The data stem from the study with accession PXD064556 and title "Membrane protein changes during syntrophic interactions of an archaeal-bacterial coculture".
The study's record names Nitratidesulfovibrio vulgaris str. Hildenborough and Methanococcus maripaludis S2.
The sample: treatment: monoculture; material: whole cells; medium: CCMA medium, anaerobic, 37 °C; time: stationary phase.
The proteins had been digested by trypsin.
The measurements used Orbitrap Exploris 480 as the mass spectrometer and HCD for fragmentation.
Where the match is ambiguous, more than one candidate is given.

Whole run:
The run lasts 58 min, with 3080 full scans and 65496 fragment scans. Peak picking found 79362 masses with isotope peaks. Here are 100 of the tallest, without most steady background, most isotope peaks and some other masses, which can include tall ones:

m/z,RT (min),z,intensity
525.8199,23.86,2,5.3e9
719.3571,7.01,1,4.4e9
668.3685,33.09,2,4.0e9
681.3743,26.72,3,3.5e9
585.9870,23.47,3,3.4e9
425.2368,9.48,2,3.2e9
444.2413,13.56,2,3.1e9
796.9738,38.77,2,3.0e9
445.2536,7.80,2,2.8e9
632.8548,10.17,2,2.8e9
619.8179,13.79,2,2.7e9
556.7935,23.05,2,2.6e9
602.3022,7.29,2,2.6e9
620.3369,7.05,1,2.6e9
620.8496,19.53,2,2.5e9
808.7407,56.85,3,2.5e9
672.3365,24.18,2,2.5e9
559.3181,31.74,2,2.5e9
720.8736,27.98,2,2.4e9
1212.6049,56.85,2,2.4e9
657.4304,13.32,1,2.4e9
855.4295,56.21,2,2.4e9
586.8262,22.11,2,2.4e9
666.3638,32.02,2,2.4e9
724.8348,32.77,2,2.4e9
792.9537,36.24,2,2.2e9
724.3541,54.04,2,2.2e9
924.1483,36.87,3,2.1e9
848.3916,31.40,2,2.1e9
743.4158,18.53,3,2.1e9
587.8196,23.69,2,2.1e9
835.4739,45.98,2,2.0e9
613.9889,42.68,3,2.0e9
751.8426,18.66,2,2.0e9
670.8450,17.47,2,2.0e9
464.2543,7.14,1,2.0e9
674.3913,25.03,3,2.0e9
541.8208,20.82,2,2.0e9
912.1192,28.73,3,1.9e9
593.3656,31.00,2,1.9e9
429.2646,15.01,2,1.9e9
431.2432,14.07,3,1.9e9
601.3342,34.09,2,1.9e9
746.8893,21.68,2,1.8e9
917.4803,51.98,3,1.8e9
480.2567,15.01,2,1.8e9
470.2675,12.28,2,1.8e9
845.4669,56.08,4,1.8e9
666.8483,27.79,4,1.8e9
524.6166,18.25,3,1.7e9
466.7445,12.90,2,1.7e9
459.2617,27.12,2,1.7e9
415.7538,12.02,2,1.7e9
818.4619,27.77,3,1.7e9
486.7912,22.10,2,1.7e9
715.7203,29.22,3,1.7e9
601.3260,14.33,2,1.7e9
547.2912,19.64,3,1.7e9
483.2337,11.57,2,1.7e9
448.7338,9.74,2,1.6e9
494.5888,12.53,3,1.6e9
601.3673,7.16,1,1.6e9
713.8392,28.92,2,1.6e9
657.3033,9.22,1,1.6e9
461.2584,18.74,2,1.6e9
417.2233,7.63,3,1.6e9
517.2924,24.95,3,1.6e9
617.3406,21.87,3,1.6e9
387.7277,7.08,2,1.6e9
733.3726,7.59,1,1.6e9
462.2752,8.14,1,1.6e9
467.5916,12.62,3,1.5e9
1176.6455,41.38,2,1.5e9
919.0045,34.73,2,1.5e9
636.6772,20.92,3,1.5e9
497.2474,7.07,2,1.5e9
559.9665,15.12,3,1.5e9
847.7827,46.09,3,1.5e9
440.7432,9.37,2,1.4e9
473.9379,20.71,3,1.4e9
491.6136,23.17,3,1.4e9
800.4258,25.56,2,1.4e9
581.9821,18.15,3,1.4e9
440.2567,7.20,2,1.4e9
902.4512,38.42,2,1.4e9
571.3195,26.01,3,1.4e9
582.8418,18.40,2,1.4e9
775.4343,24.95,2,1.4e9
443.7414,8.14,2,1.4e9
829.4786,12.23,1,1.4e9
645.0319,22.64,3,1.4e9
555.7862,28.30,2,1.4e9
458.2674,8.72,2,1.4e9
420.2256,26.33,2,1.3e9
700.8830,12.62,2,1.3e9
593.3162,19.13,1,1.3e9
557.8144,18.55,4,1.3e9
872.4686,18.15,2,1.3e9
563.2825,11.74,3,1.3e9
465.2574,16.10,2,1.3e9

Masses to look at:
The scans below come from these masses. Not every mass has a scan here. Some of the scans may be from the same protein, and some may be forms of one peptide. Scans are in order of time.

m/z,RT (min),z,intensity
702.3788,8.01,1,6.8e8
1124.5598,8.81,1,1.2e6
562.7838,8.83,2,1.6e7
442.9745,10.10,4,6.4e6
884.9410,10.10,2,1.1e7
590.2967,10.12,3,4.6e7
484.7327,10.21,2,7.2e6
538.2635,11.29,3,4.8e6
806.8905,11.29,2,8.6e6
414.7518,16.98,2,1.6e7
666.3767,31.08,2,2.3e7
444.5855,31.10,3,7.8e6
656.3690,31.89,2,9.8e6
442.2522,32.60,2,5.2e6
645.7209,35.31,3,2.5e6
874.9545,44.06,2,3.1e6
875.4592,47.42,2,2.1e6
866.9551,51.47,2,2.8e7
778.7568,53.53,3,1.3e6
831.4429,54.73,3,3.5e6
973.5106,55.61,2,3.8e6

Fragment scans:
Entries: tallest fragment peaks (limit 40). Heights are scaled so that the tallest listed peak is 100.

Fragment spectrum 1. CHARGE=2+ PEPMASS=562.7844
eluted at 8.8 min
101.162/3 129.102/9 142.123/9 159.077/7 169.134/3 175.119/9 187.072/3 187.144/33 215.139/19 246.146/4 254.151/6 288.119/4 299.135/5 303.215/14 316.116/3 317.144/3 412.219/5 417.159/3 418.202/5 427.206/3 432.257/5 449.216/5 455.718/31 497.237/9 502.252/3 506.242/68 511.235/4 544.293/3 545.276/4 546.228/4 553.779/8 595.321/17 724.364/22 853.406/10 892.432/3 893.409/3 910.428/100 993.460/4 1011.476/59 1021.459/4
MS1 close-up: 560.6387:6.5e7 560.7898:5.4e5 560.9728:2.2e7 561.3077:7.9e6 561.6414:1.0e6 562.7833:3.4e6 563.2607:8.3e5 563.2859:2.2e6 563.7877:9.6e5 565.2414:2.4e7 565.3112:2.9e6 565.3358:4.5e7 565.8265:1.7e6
Interpretation: ITGEEYEKR (prob. 0.99)
Protein: CBS domain-containing protein (ehaS, Q6LX86)
Labelled peaks: 159.08 is internal TG, 175.12 is y1, 187.07 is internal GE, 187.14 is a2, 215.14 is b2, 254.15 is b3-H2O, 288.12 is internal TGE, 303.22 is y2, 316.12 is internal GEE, 418.20 is y6-H2O²⁺, 427.21 is y6²⁺, 432.26 is y3, 455.72 is y7²⁺, 497.24 is y8-H2O²⁺, 506.24 is y8²⁺, 553.78 is precursor-H2O²⁺, 595.32 is y4, 724.36 is y5, 853.41 is y6, 893.41 is y7-NH3, 910.43 is y7, 993.46 is y8-H2O, 1011.48 is y8

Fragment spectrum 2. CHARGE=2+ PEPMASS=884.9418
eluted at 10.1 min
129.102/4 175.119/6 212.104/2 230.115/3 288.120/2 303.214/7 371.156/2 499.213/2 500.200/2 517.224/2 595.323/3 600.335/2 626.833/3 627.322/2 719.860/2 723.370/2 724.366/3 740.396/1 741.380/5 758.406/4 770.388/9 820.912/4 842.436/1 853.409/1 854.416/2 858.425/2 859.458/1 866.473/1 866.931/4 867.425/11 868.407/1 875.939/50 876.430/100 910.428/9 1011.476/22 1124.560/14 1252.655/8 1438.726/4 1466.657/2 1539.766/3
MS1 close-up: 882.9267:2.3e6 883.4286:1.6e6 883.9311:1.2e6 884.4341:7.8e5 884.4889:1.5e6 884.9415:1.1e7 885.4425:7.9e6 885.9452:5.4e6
Relative to scan 1, this peptide measures about 644.31 Da heavier. Shared peaks include scan 1's y1, y2, y4, y5, y6, y7 and y8. Moved by the same mass: scan 1's b2 to 859.46 (b8 here).
Interpretation: QTTGEKITGEEYEKR (prob. 0.99)
Protein: CBS domain-containing protein (ehaS, Q6LX86)
Labelled peaks: 175.12 is y1, 212.10 is b2-H2O, 230.12 is b2, 288.12 is internal TGE, 303.21 is y2, 371.16 is b4-NH3, 499.21 is b5-H2O, 500.20 is b5-NH3, 517.22 is b5, 595.32 is y4, 626.83 is y10²⁺, 719.86 is y12²⁺, 724.37 is y5, 740.40 is b7-H2O, 741.38 is b7-NH3, 758.41 is b7, 770.39 is y13²⁺, 820.91 is y14²⁺, 842.44 is b8-NH3, 853.41 is y6, 859.46 is b8, 875.94 is precursor-H2O²⁺, 876.43 is precursor-NH3²⁺, 910.43 is y7, 1011.48 is y8, 1124.56 is y9, 1252.66 is y10, 1438.73 is y12, 1466.66 is b13, 1539.77 is y13

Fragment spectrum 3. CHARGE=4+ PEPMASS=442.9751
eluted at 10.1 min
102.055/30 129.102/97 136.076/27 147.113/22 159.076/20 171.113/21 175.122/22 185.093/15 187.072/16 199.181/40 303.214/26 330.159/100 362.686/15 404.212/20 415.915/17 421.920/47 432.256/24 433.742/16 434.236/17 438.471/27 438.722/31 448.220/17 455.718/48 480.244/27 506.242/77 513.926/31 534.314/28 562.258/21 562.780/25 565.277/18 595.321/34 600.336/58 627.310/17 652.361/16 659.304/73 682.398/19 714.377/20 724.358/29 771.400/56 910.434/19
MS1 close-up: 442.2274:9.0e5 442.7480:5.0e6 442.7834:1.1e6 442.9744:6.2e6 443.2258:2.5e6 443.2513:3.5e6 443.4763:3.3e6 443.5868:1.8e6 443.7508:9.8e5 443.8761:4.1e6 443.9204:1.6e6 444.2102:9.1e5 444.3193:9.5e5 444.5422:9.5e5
The same neutral mass as scan 2, in a different charge state and at about the same time. Shared peaks include scan 2's y1, y2, y4, y5 and y7.
Interpretation: QTTGEKITGEEYEKR (prob. 0.99)
Protein: CBS domain-containing protein (ehaS, Q6LX86)
Labelled peaks: 102.06 is imm E, 136.08 is imm Y, 175.12 is y1, 303.21 is y2, 362.69 is y5²⁺, 432.26 is y3, 438.47 is precursor-H2O⁴⁺, 438.72 is precursor-NH3⁴⁺, 455.72 is y7²⁺, 480.24 is y12³⁺, 506.24 is y8²⁺, 513.93 is y13³⁺, 562.78 is y9²⁺, 595.32 is y4, 627.31 is b6-H2O, 724.36 is y5, 910.43 is y7

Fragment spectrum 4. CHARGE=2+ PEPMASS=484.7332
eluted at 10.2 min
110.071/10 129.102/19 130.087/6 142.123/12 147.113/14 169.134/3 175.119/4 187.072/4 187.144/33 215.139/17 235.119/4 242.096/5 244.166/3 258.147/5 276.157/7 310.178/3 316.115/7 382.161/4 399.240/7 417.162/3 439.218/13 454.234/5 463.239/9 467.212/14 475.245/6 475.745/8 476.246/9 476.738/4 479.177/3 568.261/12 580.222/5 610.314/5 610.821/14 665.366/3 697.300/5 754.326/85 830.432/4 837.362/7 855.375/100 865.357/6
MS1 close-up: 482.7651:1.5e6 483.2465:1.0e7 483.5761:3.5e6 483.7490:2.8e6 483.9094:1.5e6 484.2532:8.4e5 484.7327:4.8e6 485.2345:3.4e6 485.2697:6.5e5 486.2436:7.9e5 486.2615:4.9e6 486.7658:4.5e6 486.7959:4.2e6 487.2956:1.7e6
Against scan 1, the neutral mass is about 156.10 Da lighter. The peaks in common include scan 1's b2. Moved by the same mass: that scan's y2 to 147.11 (y1 here), y3 to 276.16 (y2 here), y4 to 439.22 (y3 here), y5 to 568.26 (y4 here), y6 to 697.30 (y5 here).
Interpretation: ITGEEYEK (prob. 0.99)
Protein: CBS domain-containing protein (ehaS, Q6LX86)
Labelled peaks: 129.10 is y1-H2O, 130.09 is y1-NH3, 147.11 is y1, 187.07 is internal GE, 187.14 is a2, 215.14 is b2, 244.17 is a3, 258.15 is y2-H2O, 276.16 is y2, 316.12 is internal GEE, 417.16 is internal TGEE, 439.22 is y3, 479.18 is internal GEEY, 568.26 is y4, 697.30 is y5, 754.33 is y6, 837.36 is y7-H2O, 855.38 is y7

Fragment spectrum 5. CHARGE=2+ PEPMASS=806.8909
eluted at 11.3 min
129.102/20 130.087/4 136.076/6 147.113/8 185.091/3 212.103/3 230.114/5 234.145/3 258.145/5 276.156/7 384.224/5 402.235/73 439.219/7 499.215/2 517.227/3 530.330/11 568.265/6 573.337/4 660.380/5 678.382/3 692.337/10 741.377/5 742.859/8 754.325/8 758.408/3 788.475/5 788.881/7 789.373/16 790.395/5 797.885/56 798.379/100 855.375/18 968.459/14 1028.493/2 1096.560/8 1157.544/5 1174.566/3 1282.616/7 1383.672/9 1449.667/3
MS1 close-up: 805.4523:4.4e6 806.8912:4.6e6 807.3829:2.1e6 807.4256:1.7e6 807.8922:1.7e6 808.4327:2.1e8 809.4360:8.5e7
Relative to scan 2, the neutral mass is about 156.10 Da lighter. Recurring here: scan 2's b2, b5 and b7. Shifted by that mass: scan 2's y2 to 147.11 (y1 here), y4 to 439.22 (y3 here), y5 to 568.27 (y4 here), y7 to 754.33 (y6 here), y8 to 855.38 (y7 here).
Interpretation: QTTGEKITGEEYEK (prob. 0.99)
Protein: CBS domain-containing protein (ehaS, Q6LX86)
Labelled peaks: 129.10 is y1-H2O, 130.09 is y1-NH3, 136.08 is imm Y, 147.11 is y1, 212.10 is b2-H2O, 230.11 is b2, 258.15 is y2-H2O, 276.16 is y2, 439.22 is y3, 499.22 is b5-H2O, 517.23 is b5, 568.27 is y4, 692.34 is y12²⁺, 741.38 is b7-NH3, 742.86 is y13²⁺, 754.33 is y6, 758.41 is b7, 797.89 is precursor-H2O²⁺, 798.38 is precursor-NH3²⁺, 855.38 is y7, 968.46 is y8, 1028.49 is b10-NH3, 1096.56 is y9, 1157.54 is b11-NH3, 1174.57 is b11, 1282.62 is y11, 1383.67 is y12

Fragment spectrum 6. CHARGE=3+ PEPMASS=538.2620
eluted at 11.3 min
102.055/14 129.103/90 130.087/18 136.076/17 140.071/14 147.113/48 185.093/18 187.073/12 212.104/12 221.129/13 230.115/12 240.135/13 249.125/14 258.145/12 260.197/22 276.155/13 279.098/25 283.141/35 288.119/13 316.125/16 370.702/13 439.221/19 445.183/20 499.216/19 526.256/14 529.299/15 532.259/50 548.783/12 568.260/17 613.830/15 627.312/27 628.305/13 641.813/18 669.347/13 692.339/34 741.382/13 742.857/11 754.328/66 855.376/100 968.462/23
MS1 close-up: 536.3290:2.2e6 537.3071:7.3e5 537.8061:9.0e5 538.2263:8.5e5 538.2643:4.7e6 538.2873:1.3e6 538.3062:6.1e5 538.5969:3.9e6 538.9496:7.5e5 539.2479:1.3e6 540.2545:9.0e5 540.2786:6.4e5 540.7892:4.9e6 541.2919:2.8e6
Same neutral mass as scan 5, in a different charge state and at about the same time. The peaks in common include scan 5's y2, y3, y4, y6, y7, y8, y12²⁺ and y13²⁺.
Interpretation: QTTGEKITGEEYEK (prob. 0.99)
Protein: CBS domain-containing protein (ehaS, Q6LX86)
Labelled peaks: 102.06 is imm E, 129.10 is y1-H2O, 130.09 is y1-NH3, 136.08 is imm Y, 147.11 is y1, 187.07 is internal GE, 212.10 is b2-H2O, 230.12 is b2, 258.15 is y2-H2O, 276.16 is y2, 288.12 is internal TGE, 370.70 is b7-H2O²⁺, 439.22 is y3, 499.22 is b5-H2O, 532.26 is precursor-H2O³⁺, 548.78 is y9²⁺, 568.26 is y4, 627.31 is b6-H2O, 641.81 is y11²⁺, 692.34 is y12²⁺, 741.38 is b7-NH3, 742.86 is y13²⁺, 754.33 is y6, 855.38 is y7, 968.46 is y8

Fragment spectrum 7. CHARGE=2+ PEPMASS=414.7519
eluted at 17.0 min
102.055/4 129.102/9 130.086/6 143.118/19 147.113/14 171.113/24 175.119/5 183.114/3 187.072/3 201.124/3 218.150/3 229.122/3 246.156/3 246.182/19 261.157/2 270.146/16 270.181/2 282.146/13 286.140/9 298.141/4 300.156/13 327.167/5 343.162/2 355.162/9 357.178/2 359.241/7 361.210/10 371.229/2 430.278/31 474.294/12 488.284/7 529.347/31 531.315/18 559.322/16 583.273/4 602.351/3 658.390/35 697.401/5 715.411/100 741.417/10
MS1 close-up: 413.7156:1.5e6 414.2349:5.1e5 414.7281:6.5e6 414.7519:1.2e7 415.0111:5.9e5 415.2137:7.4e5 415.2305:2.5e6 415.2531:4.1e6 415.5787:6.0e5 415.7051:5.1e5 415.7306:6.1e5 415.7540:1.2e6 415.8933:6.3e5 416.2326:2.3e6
Interpretation: IGEVALAR (prob. 0.99)
Protein: CBS domain-containing protein (ehaS, Q6LX86)
Labelled peaks: 102.06 is imm E, 143.12 is a2, 171.11 is b2, 175.12 is y1, 187.07 is internal GE, 246.16 is y2, 282.15 is b3-H2O, 286.14 is internal GEV, 300.16 is b3, 357.18 is internal GEVA, 359.24 is y3, 430.28 is y4, 529.35 is y5, 658.39 is y6, 697.40 is y7-H2O, 715.41 is y7

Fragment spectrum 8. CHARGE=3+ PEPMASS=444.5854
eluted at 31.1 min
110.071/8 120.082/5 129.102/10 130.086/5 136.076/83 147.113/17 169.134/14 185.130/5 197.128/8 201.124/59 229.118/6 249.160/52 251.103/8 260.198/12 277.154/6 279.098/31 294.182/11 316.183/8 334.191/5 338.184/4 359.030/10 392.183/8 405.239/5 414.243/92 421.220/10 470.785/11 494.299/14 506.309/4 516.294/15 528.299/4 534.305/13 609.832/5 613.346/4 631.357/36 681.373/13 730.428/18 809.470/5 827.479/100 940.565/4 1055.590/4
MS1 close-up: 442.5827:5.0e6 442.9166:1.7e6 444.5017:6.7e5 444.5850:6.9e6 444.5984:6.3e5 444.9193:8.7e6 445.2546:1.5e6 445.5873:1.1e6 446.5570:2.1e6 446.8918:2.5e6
Interpretation: LYDIPVHSIFK (prob. 0.99)
Protein: CBS domain-containing protein (ehaS, Q6LX86)
Labelled peaks: 110.07 is imm H, 120.08 is imm F, 129.10 is y1-H2O, 130.09 is y1-NH3, 136.08 is imm Y, 147.11 is y1, 169.13 is internal PV-CO, 197.13 is internal PV, 201.12 is internal SI, 229.12 is internal DI, 249.16 is a2, 251.10 is internal YD-CO, 277.15 is b2, 279.10 is internal YD, 294.18 is y2, 316.18 is y5²⁺, 334.19 is internal PVH, 338.18 is internal HSI, 392.18 is b3, 405.24 is y7-H2O²⁺, 414.24 is y7²⁺, 421.22 is internal PVHS, 470.79 is y8²⁺, 494.30 is y4, 528.30 is y9²⁺, 534.31 is internal PVHSI, 609.83 is y10²⁺, 613.35 is y5-H2O, 631.36 is y5, 681.37 is internal PVHSIF, 730.43 is y6, 809.47 is y7-H2O, 827.48 is y7, 940.57 is y8, 1055.59 is y9

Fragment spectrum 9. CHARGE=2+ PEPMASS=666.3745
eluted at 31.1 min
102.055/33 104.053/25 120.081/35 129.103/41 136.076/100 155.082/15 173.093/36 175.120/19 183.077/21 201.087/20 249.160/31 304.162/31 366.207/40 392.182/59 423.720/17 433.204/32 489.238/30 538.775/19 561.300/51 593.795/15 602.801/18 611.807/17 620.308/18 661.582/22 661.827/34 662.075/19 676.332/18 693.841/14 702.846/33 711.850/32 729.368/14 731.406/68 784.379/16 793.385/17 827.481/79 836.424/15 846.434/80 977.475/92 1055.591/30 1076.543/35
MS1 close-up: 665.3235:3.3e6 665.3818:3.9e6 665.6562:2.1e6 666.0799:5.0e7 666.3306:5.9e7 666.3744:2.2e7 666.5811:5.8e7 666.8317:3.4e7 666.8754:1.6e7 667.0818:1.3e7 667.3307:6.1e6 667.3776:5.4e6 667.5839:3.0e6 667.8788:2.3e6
The same neutral mass as scan 8, in a different charge state and at about the same time. The peaks in common include scan 8's b3, y7 and y9.
Interpretation: LYDIPVHSIFK (prob. 0.90)
Protein: CBS domain-containing protein (ehaS, Q6LX86)
Labelled peaks: 120.08 is imm F, 129.10 is y1-H2O, 136.08 is imm Y, 249.16 is a2, 392.18 is b3, 489.24 is internal YDIP, 827.48 is y7, 1055.59 is y9

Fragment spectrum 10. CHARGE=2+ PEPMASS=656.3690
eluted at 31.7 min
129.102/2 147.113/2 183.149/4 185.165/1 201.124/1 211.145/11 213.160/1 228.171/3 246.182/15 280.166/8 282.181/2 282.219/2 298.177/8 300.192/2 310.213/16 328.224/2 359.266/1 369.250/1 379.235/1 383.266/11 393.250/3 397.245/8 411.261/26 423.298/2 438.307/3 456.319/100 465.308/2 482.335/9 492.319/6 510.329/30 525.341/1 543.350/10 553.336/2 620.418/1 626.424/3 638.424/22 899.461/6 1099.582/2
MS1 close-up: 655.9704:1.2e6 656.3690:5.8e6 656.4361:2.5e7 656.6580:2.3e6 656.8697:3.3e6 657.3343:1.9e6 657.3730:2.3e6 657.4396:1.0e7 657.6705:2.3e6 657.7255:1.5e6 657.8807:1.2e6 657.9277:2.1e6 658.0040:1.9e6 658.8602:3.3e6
Interpretation: VISIPVLNDEGR (prob. 0.90)
Protein: CBS domain-containing protein (ehaS, Q6LX86)
Labelled peaks: 185.17 is a2, 213.16 is b2, 282.18 is b3-H2O, 300.19 is b3, 482.34 is a5, 492.32 is b5-H2O, 510.33 is b5, 899.46 is y8, 1099.58 is y10

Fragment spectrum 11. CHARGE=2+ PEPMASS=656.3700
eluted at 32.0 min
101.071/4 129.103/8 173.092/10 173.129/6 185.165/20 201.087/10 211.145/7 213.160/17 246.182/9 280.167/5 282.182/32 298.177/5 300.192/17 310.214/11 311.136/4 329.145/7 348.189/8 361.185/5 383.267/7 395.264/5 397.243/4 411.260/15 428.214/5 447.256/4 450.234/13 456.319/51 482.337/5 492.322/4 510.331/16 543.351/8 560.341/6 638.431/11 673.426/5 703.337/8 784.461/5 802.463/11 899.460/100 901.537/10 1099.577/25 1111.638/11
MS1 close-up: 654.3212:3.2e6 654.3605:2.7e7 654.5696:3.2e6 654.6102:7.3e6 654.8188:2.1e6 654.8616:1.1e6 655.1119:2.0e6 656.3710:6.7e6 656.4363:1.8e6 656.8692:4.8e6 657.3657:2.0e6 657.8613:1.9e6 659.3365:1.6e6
Same precursor as scan 10 and at about the same time. Shared peaks include scan 10's b2, b3, b5, y8 and y10.
Interpretation: VISIPVLNDEGR (prob. 0.99)
Protein: CBS domain-containing protein (ehaS, Q6LX86)
Labelled peaks: 185.17 is a2, 211.15 is internal IP, 213.16 is b2, 280.17 is internal SIP-H2O, 282.18 is b3-H2O, 298.18 is internal SIP, 300.19 is b3, 310.21 is internal IPV, 361.19 is y3, 395.26 is b4-H2O, 397.24 is internal SIPV, 411.26 is internal ISIP, 450.23 is y8²⁺, 482.34 is a5, 492.32 is b5-H2O, 510.33 is b5, 703.34 is y6, 899.46 is y8, 1099.58 is y10

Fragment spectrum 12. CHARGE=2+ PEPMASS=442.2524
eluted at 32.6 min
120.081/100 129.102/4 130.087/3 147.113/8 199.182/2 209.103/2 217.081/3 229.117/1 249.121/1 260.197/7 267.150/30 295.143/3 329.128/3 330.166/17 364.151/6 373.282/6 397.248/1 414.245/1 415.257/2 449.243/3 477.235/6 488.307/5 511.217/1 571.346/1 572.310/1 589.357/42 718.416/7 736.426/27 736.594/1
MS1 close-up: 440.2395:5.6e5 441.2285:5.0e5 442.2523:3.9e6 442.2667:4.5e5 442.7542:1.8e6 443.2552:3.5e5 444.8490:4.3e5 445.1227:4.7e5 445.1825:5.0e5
Interpretation: FFTDLIK (prob. 0.98)
Protein: CBS domain-containing protein (ehaS, Q6LX86)
Labelled peaks: 120.08 is imm F, 129.10 is y1-H2O, 130.09 is y1-NH3, 147.11 is y1, 217.08 is internal TD, 229.12 is internal DL, 249.12 is internal FT, 260.20 is y2, 267.15 is a2, 295.14 is b2, 330.17 is internal TDL, 364.15 is internal FTD, 373.28 is y3, 477.24 is internal FTDL, 488.31 is y4, 511.22 is b4, 571.35 is y5-H2O, 589.36 is y5, 718.42 is y6-H2O, 736.43 is y6

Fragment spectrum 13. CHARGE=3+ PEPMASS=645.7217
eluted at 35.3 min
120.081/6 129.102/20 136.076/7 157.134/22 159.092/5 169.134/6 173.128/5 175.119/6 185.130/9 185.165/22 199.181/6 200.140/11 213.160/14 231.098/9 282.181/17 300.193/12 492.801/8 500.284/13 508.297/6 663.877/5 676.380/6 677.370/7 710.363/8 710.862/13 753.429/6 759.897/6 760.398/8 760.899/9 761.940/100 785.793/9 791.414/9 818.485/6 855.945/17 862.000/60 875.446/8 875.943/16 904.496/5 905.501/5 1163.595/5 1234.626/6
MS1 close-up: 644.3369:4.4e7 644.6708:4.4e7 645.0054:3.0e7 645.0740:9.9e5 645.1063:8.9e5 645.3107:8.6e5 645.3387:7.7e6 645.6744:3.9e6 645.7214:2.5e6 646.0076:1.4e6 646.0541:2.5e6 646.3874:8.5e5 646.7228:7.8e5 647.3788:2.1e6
Relative to scan 11, this peptide measures about 623.42 Da heavier. Recurring here: scan 11's b2 and b3. Shifted by that mass, divided by the ion's charge: scan 11's y8²⁺ to 761.94 (y14²⁺ here).
Interpretation: VISIPVLNDEGRVVGIVR (prob. 0.90)
Protein: CBS domain-containing protein (ehaS, Q6LX86)
Labelled peaks: 175.12 is y1, 185.17 is a2, 213.16 is b2, 282.18 is b3-H2O, 300.19 is b3, 492.80 is y9²⁺, 663.88 is y12²⁺, 753.43 is y14-NH3²⁺, 761.94 is y14²⁺, 818.49 is y15²⁺, 862.00 is y16²⁺

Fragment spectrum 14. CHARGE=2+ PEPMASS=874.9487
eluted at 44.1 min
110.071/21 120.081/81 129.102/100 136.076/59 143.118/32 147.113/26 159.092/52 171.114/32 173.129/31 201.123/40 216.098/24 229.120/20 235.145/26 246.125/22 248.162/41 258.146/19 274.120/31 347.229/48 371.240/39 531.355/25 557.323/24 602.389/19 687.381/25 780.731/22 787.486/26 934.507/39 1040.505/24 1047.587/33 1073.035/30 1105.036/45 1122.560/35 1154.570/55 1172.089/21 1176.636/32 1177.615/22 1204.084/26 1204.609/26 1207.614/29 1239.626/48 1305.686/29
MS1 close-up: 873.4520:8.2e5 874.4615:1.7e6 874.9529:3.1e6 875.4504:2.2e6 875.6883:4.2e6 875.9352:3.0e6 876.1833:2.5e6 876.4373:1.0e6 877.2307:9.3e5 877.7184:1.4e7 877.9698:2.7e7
Interpretation: GISWEELM[Oxidation]NAAAIVTK (prob. 0.99)
Protein: CBS domain-containing protein (ehaS, Q6LX86)
Labelled peaks: 129.10 is y1-H2O, 143.12 is a2, 147.11 is y1, 159.09 is imm W, 171.11 is b2, 248.16 is y2, 258.15 is b3, 347.23 is y3, 531.36 is y5, 602.39 is y6, 934.51 is y9, 1047.59 is y10, 1176.64 is y11, 1305.69 is y12

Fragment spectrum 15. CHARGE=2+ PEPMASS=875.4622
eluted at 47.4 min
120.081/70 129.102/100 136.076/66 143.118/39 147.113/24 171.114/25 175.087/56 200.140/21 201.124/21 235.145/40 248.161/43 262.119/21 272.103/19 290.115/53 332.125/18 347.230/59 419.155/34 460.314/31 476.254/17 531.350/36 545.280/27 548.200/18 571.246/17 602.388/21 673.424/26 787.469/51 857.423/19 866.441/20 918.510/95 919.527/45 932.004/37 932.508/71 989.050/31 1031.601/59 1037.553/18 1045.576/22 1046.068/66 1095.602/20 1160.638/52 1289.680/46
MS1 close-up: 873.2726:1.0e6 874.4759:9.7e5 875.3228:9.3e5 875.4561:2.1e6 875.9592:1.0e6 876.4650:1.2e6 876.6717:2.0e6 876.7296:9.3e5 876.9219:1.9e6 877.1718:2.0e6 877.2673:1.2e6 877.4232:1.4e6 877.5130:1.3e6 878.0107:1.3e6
Interpretation: GISW[Oxidation]EELMNAAAIVTK via the M+1 peak (prob. 0.90)
Protein: CBS domain-containing protein (ehaS, Q6LX86)
Labelled peaks: 129.10 is y1-H2O, 143.12 is a2, 147.11 is y1, 171.11 is b2, 201.12 is internal IS, 248.16 is y2, 262.12 is internal SW[Oxidation]-CO, 272.10 is internal SW[Oxidation]-H2O, 290.12 is internal SW[Oxidation], 332.13 is internal W[Oxidation]E, 347.23 is y3, 419.16 is internal SW[Oxidation]E, 460.31 is y4, 531.35 is y5, 548.20 is internal SW[Oxidation]EE, 602.39 is y6, 673.42 is y7, 787.47 is y8, 866.44 is precursor-NH3²⁺, 918.51 is y9, 1031.60 is y10, 1160.64 is y11, 1289.68 is y12

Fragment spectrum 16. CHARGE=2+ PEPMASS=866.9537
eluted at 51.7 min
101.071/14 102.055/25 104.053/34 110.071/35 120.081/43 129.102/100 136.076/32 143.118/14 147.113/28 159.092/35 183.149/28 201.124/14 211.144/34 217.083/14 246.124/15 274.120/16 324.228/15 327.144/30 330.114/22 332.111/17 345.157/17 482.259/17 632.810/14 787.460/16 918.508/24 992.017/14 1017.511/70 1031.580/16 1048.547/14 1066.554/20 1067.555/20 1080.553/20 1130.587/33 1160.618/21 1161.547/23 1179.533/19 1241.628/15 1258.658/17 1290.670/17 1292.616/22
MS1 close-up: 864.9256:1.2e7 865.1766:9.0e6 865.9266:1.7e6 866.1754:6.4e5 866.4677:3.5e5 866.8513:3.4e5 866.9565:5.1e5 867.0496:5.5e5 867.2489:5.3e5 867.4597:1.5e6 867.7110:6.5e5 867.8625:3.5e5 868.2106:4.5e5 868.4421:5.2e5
Compared with scan 14, this peptide measures about 15.99 Da lighter. Shared peaks include scan 14's y1. Shifted by that mass: that scan's y9 to 918.51, y10 to 1031.58.
Interpretation: GISWEELMNAAAIVTK (prob. 0.90)
Protein: CBS domain-containing protein (ehaS, Q6LX86)
Labelled peaks: 102.06 is imm E, 104.05 is imm M, 129.10 is y1-H2O, 143.12 is a2, 147.11 is y1, 159.09 is imm W, 787.46 is y8, 918.51 is y9, 1031.58 is y10, 1160.62 is y11

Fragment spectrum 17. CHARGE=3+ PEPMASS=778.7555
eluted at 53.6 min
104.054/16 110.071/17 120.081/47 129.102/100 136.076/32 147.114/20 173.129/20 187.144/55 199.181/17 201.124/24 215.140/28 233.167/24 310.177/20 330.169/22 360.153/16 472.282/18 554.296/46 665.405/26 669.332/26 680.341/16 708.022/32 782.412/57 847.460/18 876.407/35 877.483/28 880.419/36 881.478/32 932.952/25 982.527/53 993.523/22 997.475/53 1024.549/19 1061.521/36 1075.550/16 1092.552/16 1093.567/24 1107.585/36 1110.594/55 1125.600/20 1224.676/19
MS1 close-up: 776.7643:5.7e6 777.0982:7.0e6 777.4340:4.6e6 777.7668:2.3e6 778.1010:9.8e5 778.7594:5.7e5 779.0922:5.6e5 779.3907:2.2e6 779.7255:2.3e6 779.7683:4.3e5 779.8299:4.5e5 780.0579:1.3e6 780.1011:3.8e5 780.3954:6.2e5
Interpretation: FIKIYPDFTVQTVIDLMYK (prob. 0.99)
Protein: CBS domain-containing protein (ehaS, Q6LX86)
Labelled peaks: 104.05 is imm M, 120.08 is imm F, 129.10 is y1-H2O, 136.08 is imm Y, 147.11 is y1, 173.13 is internal TV-CO, 201.12 is internal TV, 233.17 is a2, 310.18 is y2, 360.15 is internal PDF, 554.30 is y4, 665.41 is b5, 669.33 is y5, 782.41 is y6, 877.48 is b7, 881.48 is y7, 982.53 is y8, 1024.55 is b8, 1093.57 is y9-NH3, 1107.59 is b9-H2O, 1110.59 is y9, 1125.60 is b9, 1224.68 is b10

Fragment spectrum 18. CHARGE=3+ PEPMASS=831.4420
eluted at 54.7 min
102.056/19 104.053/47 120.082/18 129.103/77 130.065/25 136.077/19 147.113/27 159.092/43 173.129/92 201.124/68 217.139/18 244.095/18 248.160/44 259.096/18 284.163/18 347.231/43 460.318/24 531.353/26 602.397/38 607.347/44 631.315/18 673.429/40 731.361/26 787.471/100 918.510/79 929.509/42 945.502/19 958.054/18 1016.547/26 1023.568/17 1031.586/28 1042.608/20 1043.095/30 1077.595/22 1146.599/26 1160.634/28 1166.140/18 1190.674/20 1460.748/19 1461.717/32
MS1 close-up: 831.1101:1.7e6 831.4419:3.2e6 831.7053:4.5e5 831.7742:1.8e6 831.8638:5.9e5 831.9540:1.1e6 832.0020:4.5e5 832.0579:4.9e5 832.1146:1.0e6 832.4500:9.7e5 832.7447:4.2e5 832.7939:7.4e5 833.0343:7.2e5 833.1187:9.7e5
Interpretation: SLMGELKGISWEELMNAAAIVTK via the M+1 peak (prob. 0.99)
Protein: CBS domain-containing protein (ehaS, Q6LX86)
Labelled peaks: 102.06 is imm E, 104.05 is imm M, 129.10 is y1-H2O, 147.11 is y1, 159.09 is imm W, 173.13 is a2, 201.12 is b2, 248.16 is y2, 259.10 is internal EE, 347.23 is y3, 460.32 is y4, 531.35 is y5, 602.40 is y6, 631.32 is b6, 673.43 is y7, 787.47 is y8, 918.51 is y9, 929.51 is b9, 1016.55 is b10, 1031.59 is y10, 1160.63 is y11

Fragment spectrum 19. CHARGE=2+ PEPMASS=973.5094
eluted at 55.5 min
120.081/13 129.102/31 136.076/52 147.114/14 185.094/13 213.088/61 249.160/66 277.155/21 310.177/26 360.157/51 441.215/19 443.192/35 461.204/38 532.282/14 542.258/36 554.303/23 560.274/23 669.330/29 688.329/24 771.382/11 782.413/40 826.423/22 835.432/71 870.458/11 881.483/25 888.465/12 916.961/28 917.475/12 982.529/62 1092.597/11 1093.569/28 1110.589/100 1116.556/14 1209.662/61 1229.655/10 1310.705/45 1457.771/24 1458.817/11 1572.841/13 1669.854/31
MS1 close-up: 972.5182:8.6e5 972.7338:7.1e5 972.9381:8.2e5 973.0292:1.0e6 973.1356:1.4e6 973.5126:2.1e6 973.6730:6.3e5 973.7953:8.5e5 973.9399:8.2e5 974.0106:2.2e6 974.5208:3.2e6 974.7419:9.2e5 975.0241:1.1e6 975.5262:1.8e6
Relative to scan 17, the neutral mass is about 388.24 Da lighter. Recurring here: that scan's y1, y2, y4, y5, y6, y7, y8 and y9.
Interpretation: IYPDFTVQTVIDLMYK (prob. 0.99)
Protein: CBS domain-containing protein (ehaS, Q6LX86)
Labelled peaks: 120.08 is imm F, 129.10 is y1-H2O, 136.08 is imm Y, 147.11 is y1, 185.09 is internal PD-CO, 213.09 is internal PD, 249.16 is a2, 277.16 is b2, 310.18 is y2, 360.16 is internal PDF, 441.22 is y3, 461.20 is internal PDFT, 554.30 is y4, 560.27 is internal PDFTV, 669.33 is y5, 688.33 is internal PDFTVQ, 782.41 is y6, 826.42 is y14-H2O²⁺, 835.43 is y14²⁺, 881.48 is y7, 916.96 is y15²⁺, 982.53 is y8, 1093.57 is y9-NH3, 1110.59 is y9, 1209.66 is y10, 1310.71 is y11, 1457.77 is y12, 1669.85 is y14

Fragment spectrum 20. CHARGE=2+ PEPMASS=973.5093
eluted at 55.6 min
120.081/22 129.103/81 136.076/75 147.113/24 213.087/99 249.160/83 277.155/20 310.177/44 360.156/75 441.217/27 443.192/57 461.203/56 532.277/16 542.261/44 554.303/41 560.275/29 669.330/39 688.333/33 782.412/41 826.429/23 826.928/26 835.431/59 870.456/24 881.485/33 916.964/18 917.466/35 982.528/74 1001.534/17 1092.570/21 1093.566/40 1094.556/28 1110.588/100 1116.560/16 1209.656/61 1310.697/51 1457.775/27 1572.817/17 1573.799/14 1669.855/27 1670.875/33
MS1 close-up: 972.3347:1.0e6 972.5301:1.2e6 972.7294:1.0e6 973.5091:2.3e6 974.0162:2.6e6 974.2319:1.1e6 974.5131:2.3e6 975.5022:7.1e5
The same precursor as scan 19 and at about the same time. Shared peaks include that scan's y8, y9, y10, y11, y12, y14, y14²⁺ and y15²⁺.
Interpretation: IYPDFTVQTVIDLMYK (prob. 0.99)
Protein: CBS domain-containing protein (ehaS, Q6LX86)
Labelled peaks: 120.08 is imm F, 129.10 is y1-H2O, 136.08 is imm Y, 147.11 is y1, 213.09 is internal PD, 249.16 is a2, 277.16 is b2, 310.18 is y2, 360.16 is internal PDF, 441.22 is y3, 461.20 is internal PDFT, 554.30 is y4, 560.28 is internal PDFTV, 669.33 is y5, 688.33 is internal PDFTVQ, 782.41 is y6, 826.43 is y14-H2O²⁺, 826.93 is y14-H2O²⁺ isotope, 835.43 is y14²⁺, 881.49 is y7, 916.96 is y15²⁺, 917.47 is y15²⁺ isotope, 982.53 is y8, 1092.57 is y9-H2O, 1093.57 is y9-NH3, 1110.59 is y9, 1209.66 is y10, 1310.70 is y11, 1457.78 is y12, 1669.86 is y14

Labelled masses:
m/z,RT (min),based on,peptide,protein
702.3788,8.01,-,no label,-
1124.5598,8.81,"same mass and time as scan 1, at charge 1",ITGEEYEKR,ehaS
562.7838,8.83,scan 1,ITGEEYEKR,ehaS
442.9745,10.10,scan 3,QTTGEKITGEEYEKR,ehaS
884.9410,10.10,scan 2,QTTGEKITGEEYEKR,ehaS
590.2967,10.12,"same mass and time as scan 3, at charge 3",QTTGEKITGEEYEKR,ehaS
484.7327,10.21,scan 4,ITGEEYEK,ehaS
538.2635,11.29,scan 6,QTTGEKITGEEYEK,ehaS
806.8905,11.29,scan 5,QTTGEKITGEEYEK,ehaS
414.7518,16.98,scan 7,IGEVALAR,ehaS
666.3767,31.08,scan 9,LYDIPVHSIFK,ehaS
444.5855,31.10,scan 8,LYDIPVHSIFK,ehaS
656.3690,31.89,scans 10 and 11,VISIPVLNDEGR,ehaS
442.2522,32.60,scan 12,FFTDLIK,ehaS
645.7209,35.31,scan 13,VISIPVLNDEGRVVGIVR,ehaS
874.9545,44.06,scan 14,GISWEELM[Oxidation]NAAAIVTK,ehaS
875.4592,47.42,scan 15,GISW[Oxidation]EELMNAAAIVTK via the M+1 peak,ehaS
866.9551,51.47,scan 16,GISWEELMNAAAIVTK,ehaS
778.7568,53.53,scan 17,FIKIYPDFTVQTVIDLMYK,ehaS
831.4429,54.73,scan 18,SLMGELKGISWEELMNAAAIVTK via the M+1 peak,ehaS
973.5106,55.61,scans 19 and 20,IYPDFTVQTVIDLMYK,ehaS

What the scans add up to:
- Scans 1, 2, 3, 4, 5, 6, 7, 8, 9, 10, 11, 12, 13, 14, 15, 16, 17, 18, 19 and 20: 13 peptides of CBS domain-containing protein (ehaS, Q6LX86). These scans cover residues 11-29, 94-111, 122-170 and 189-203 of its 213 residues.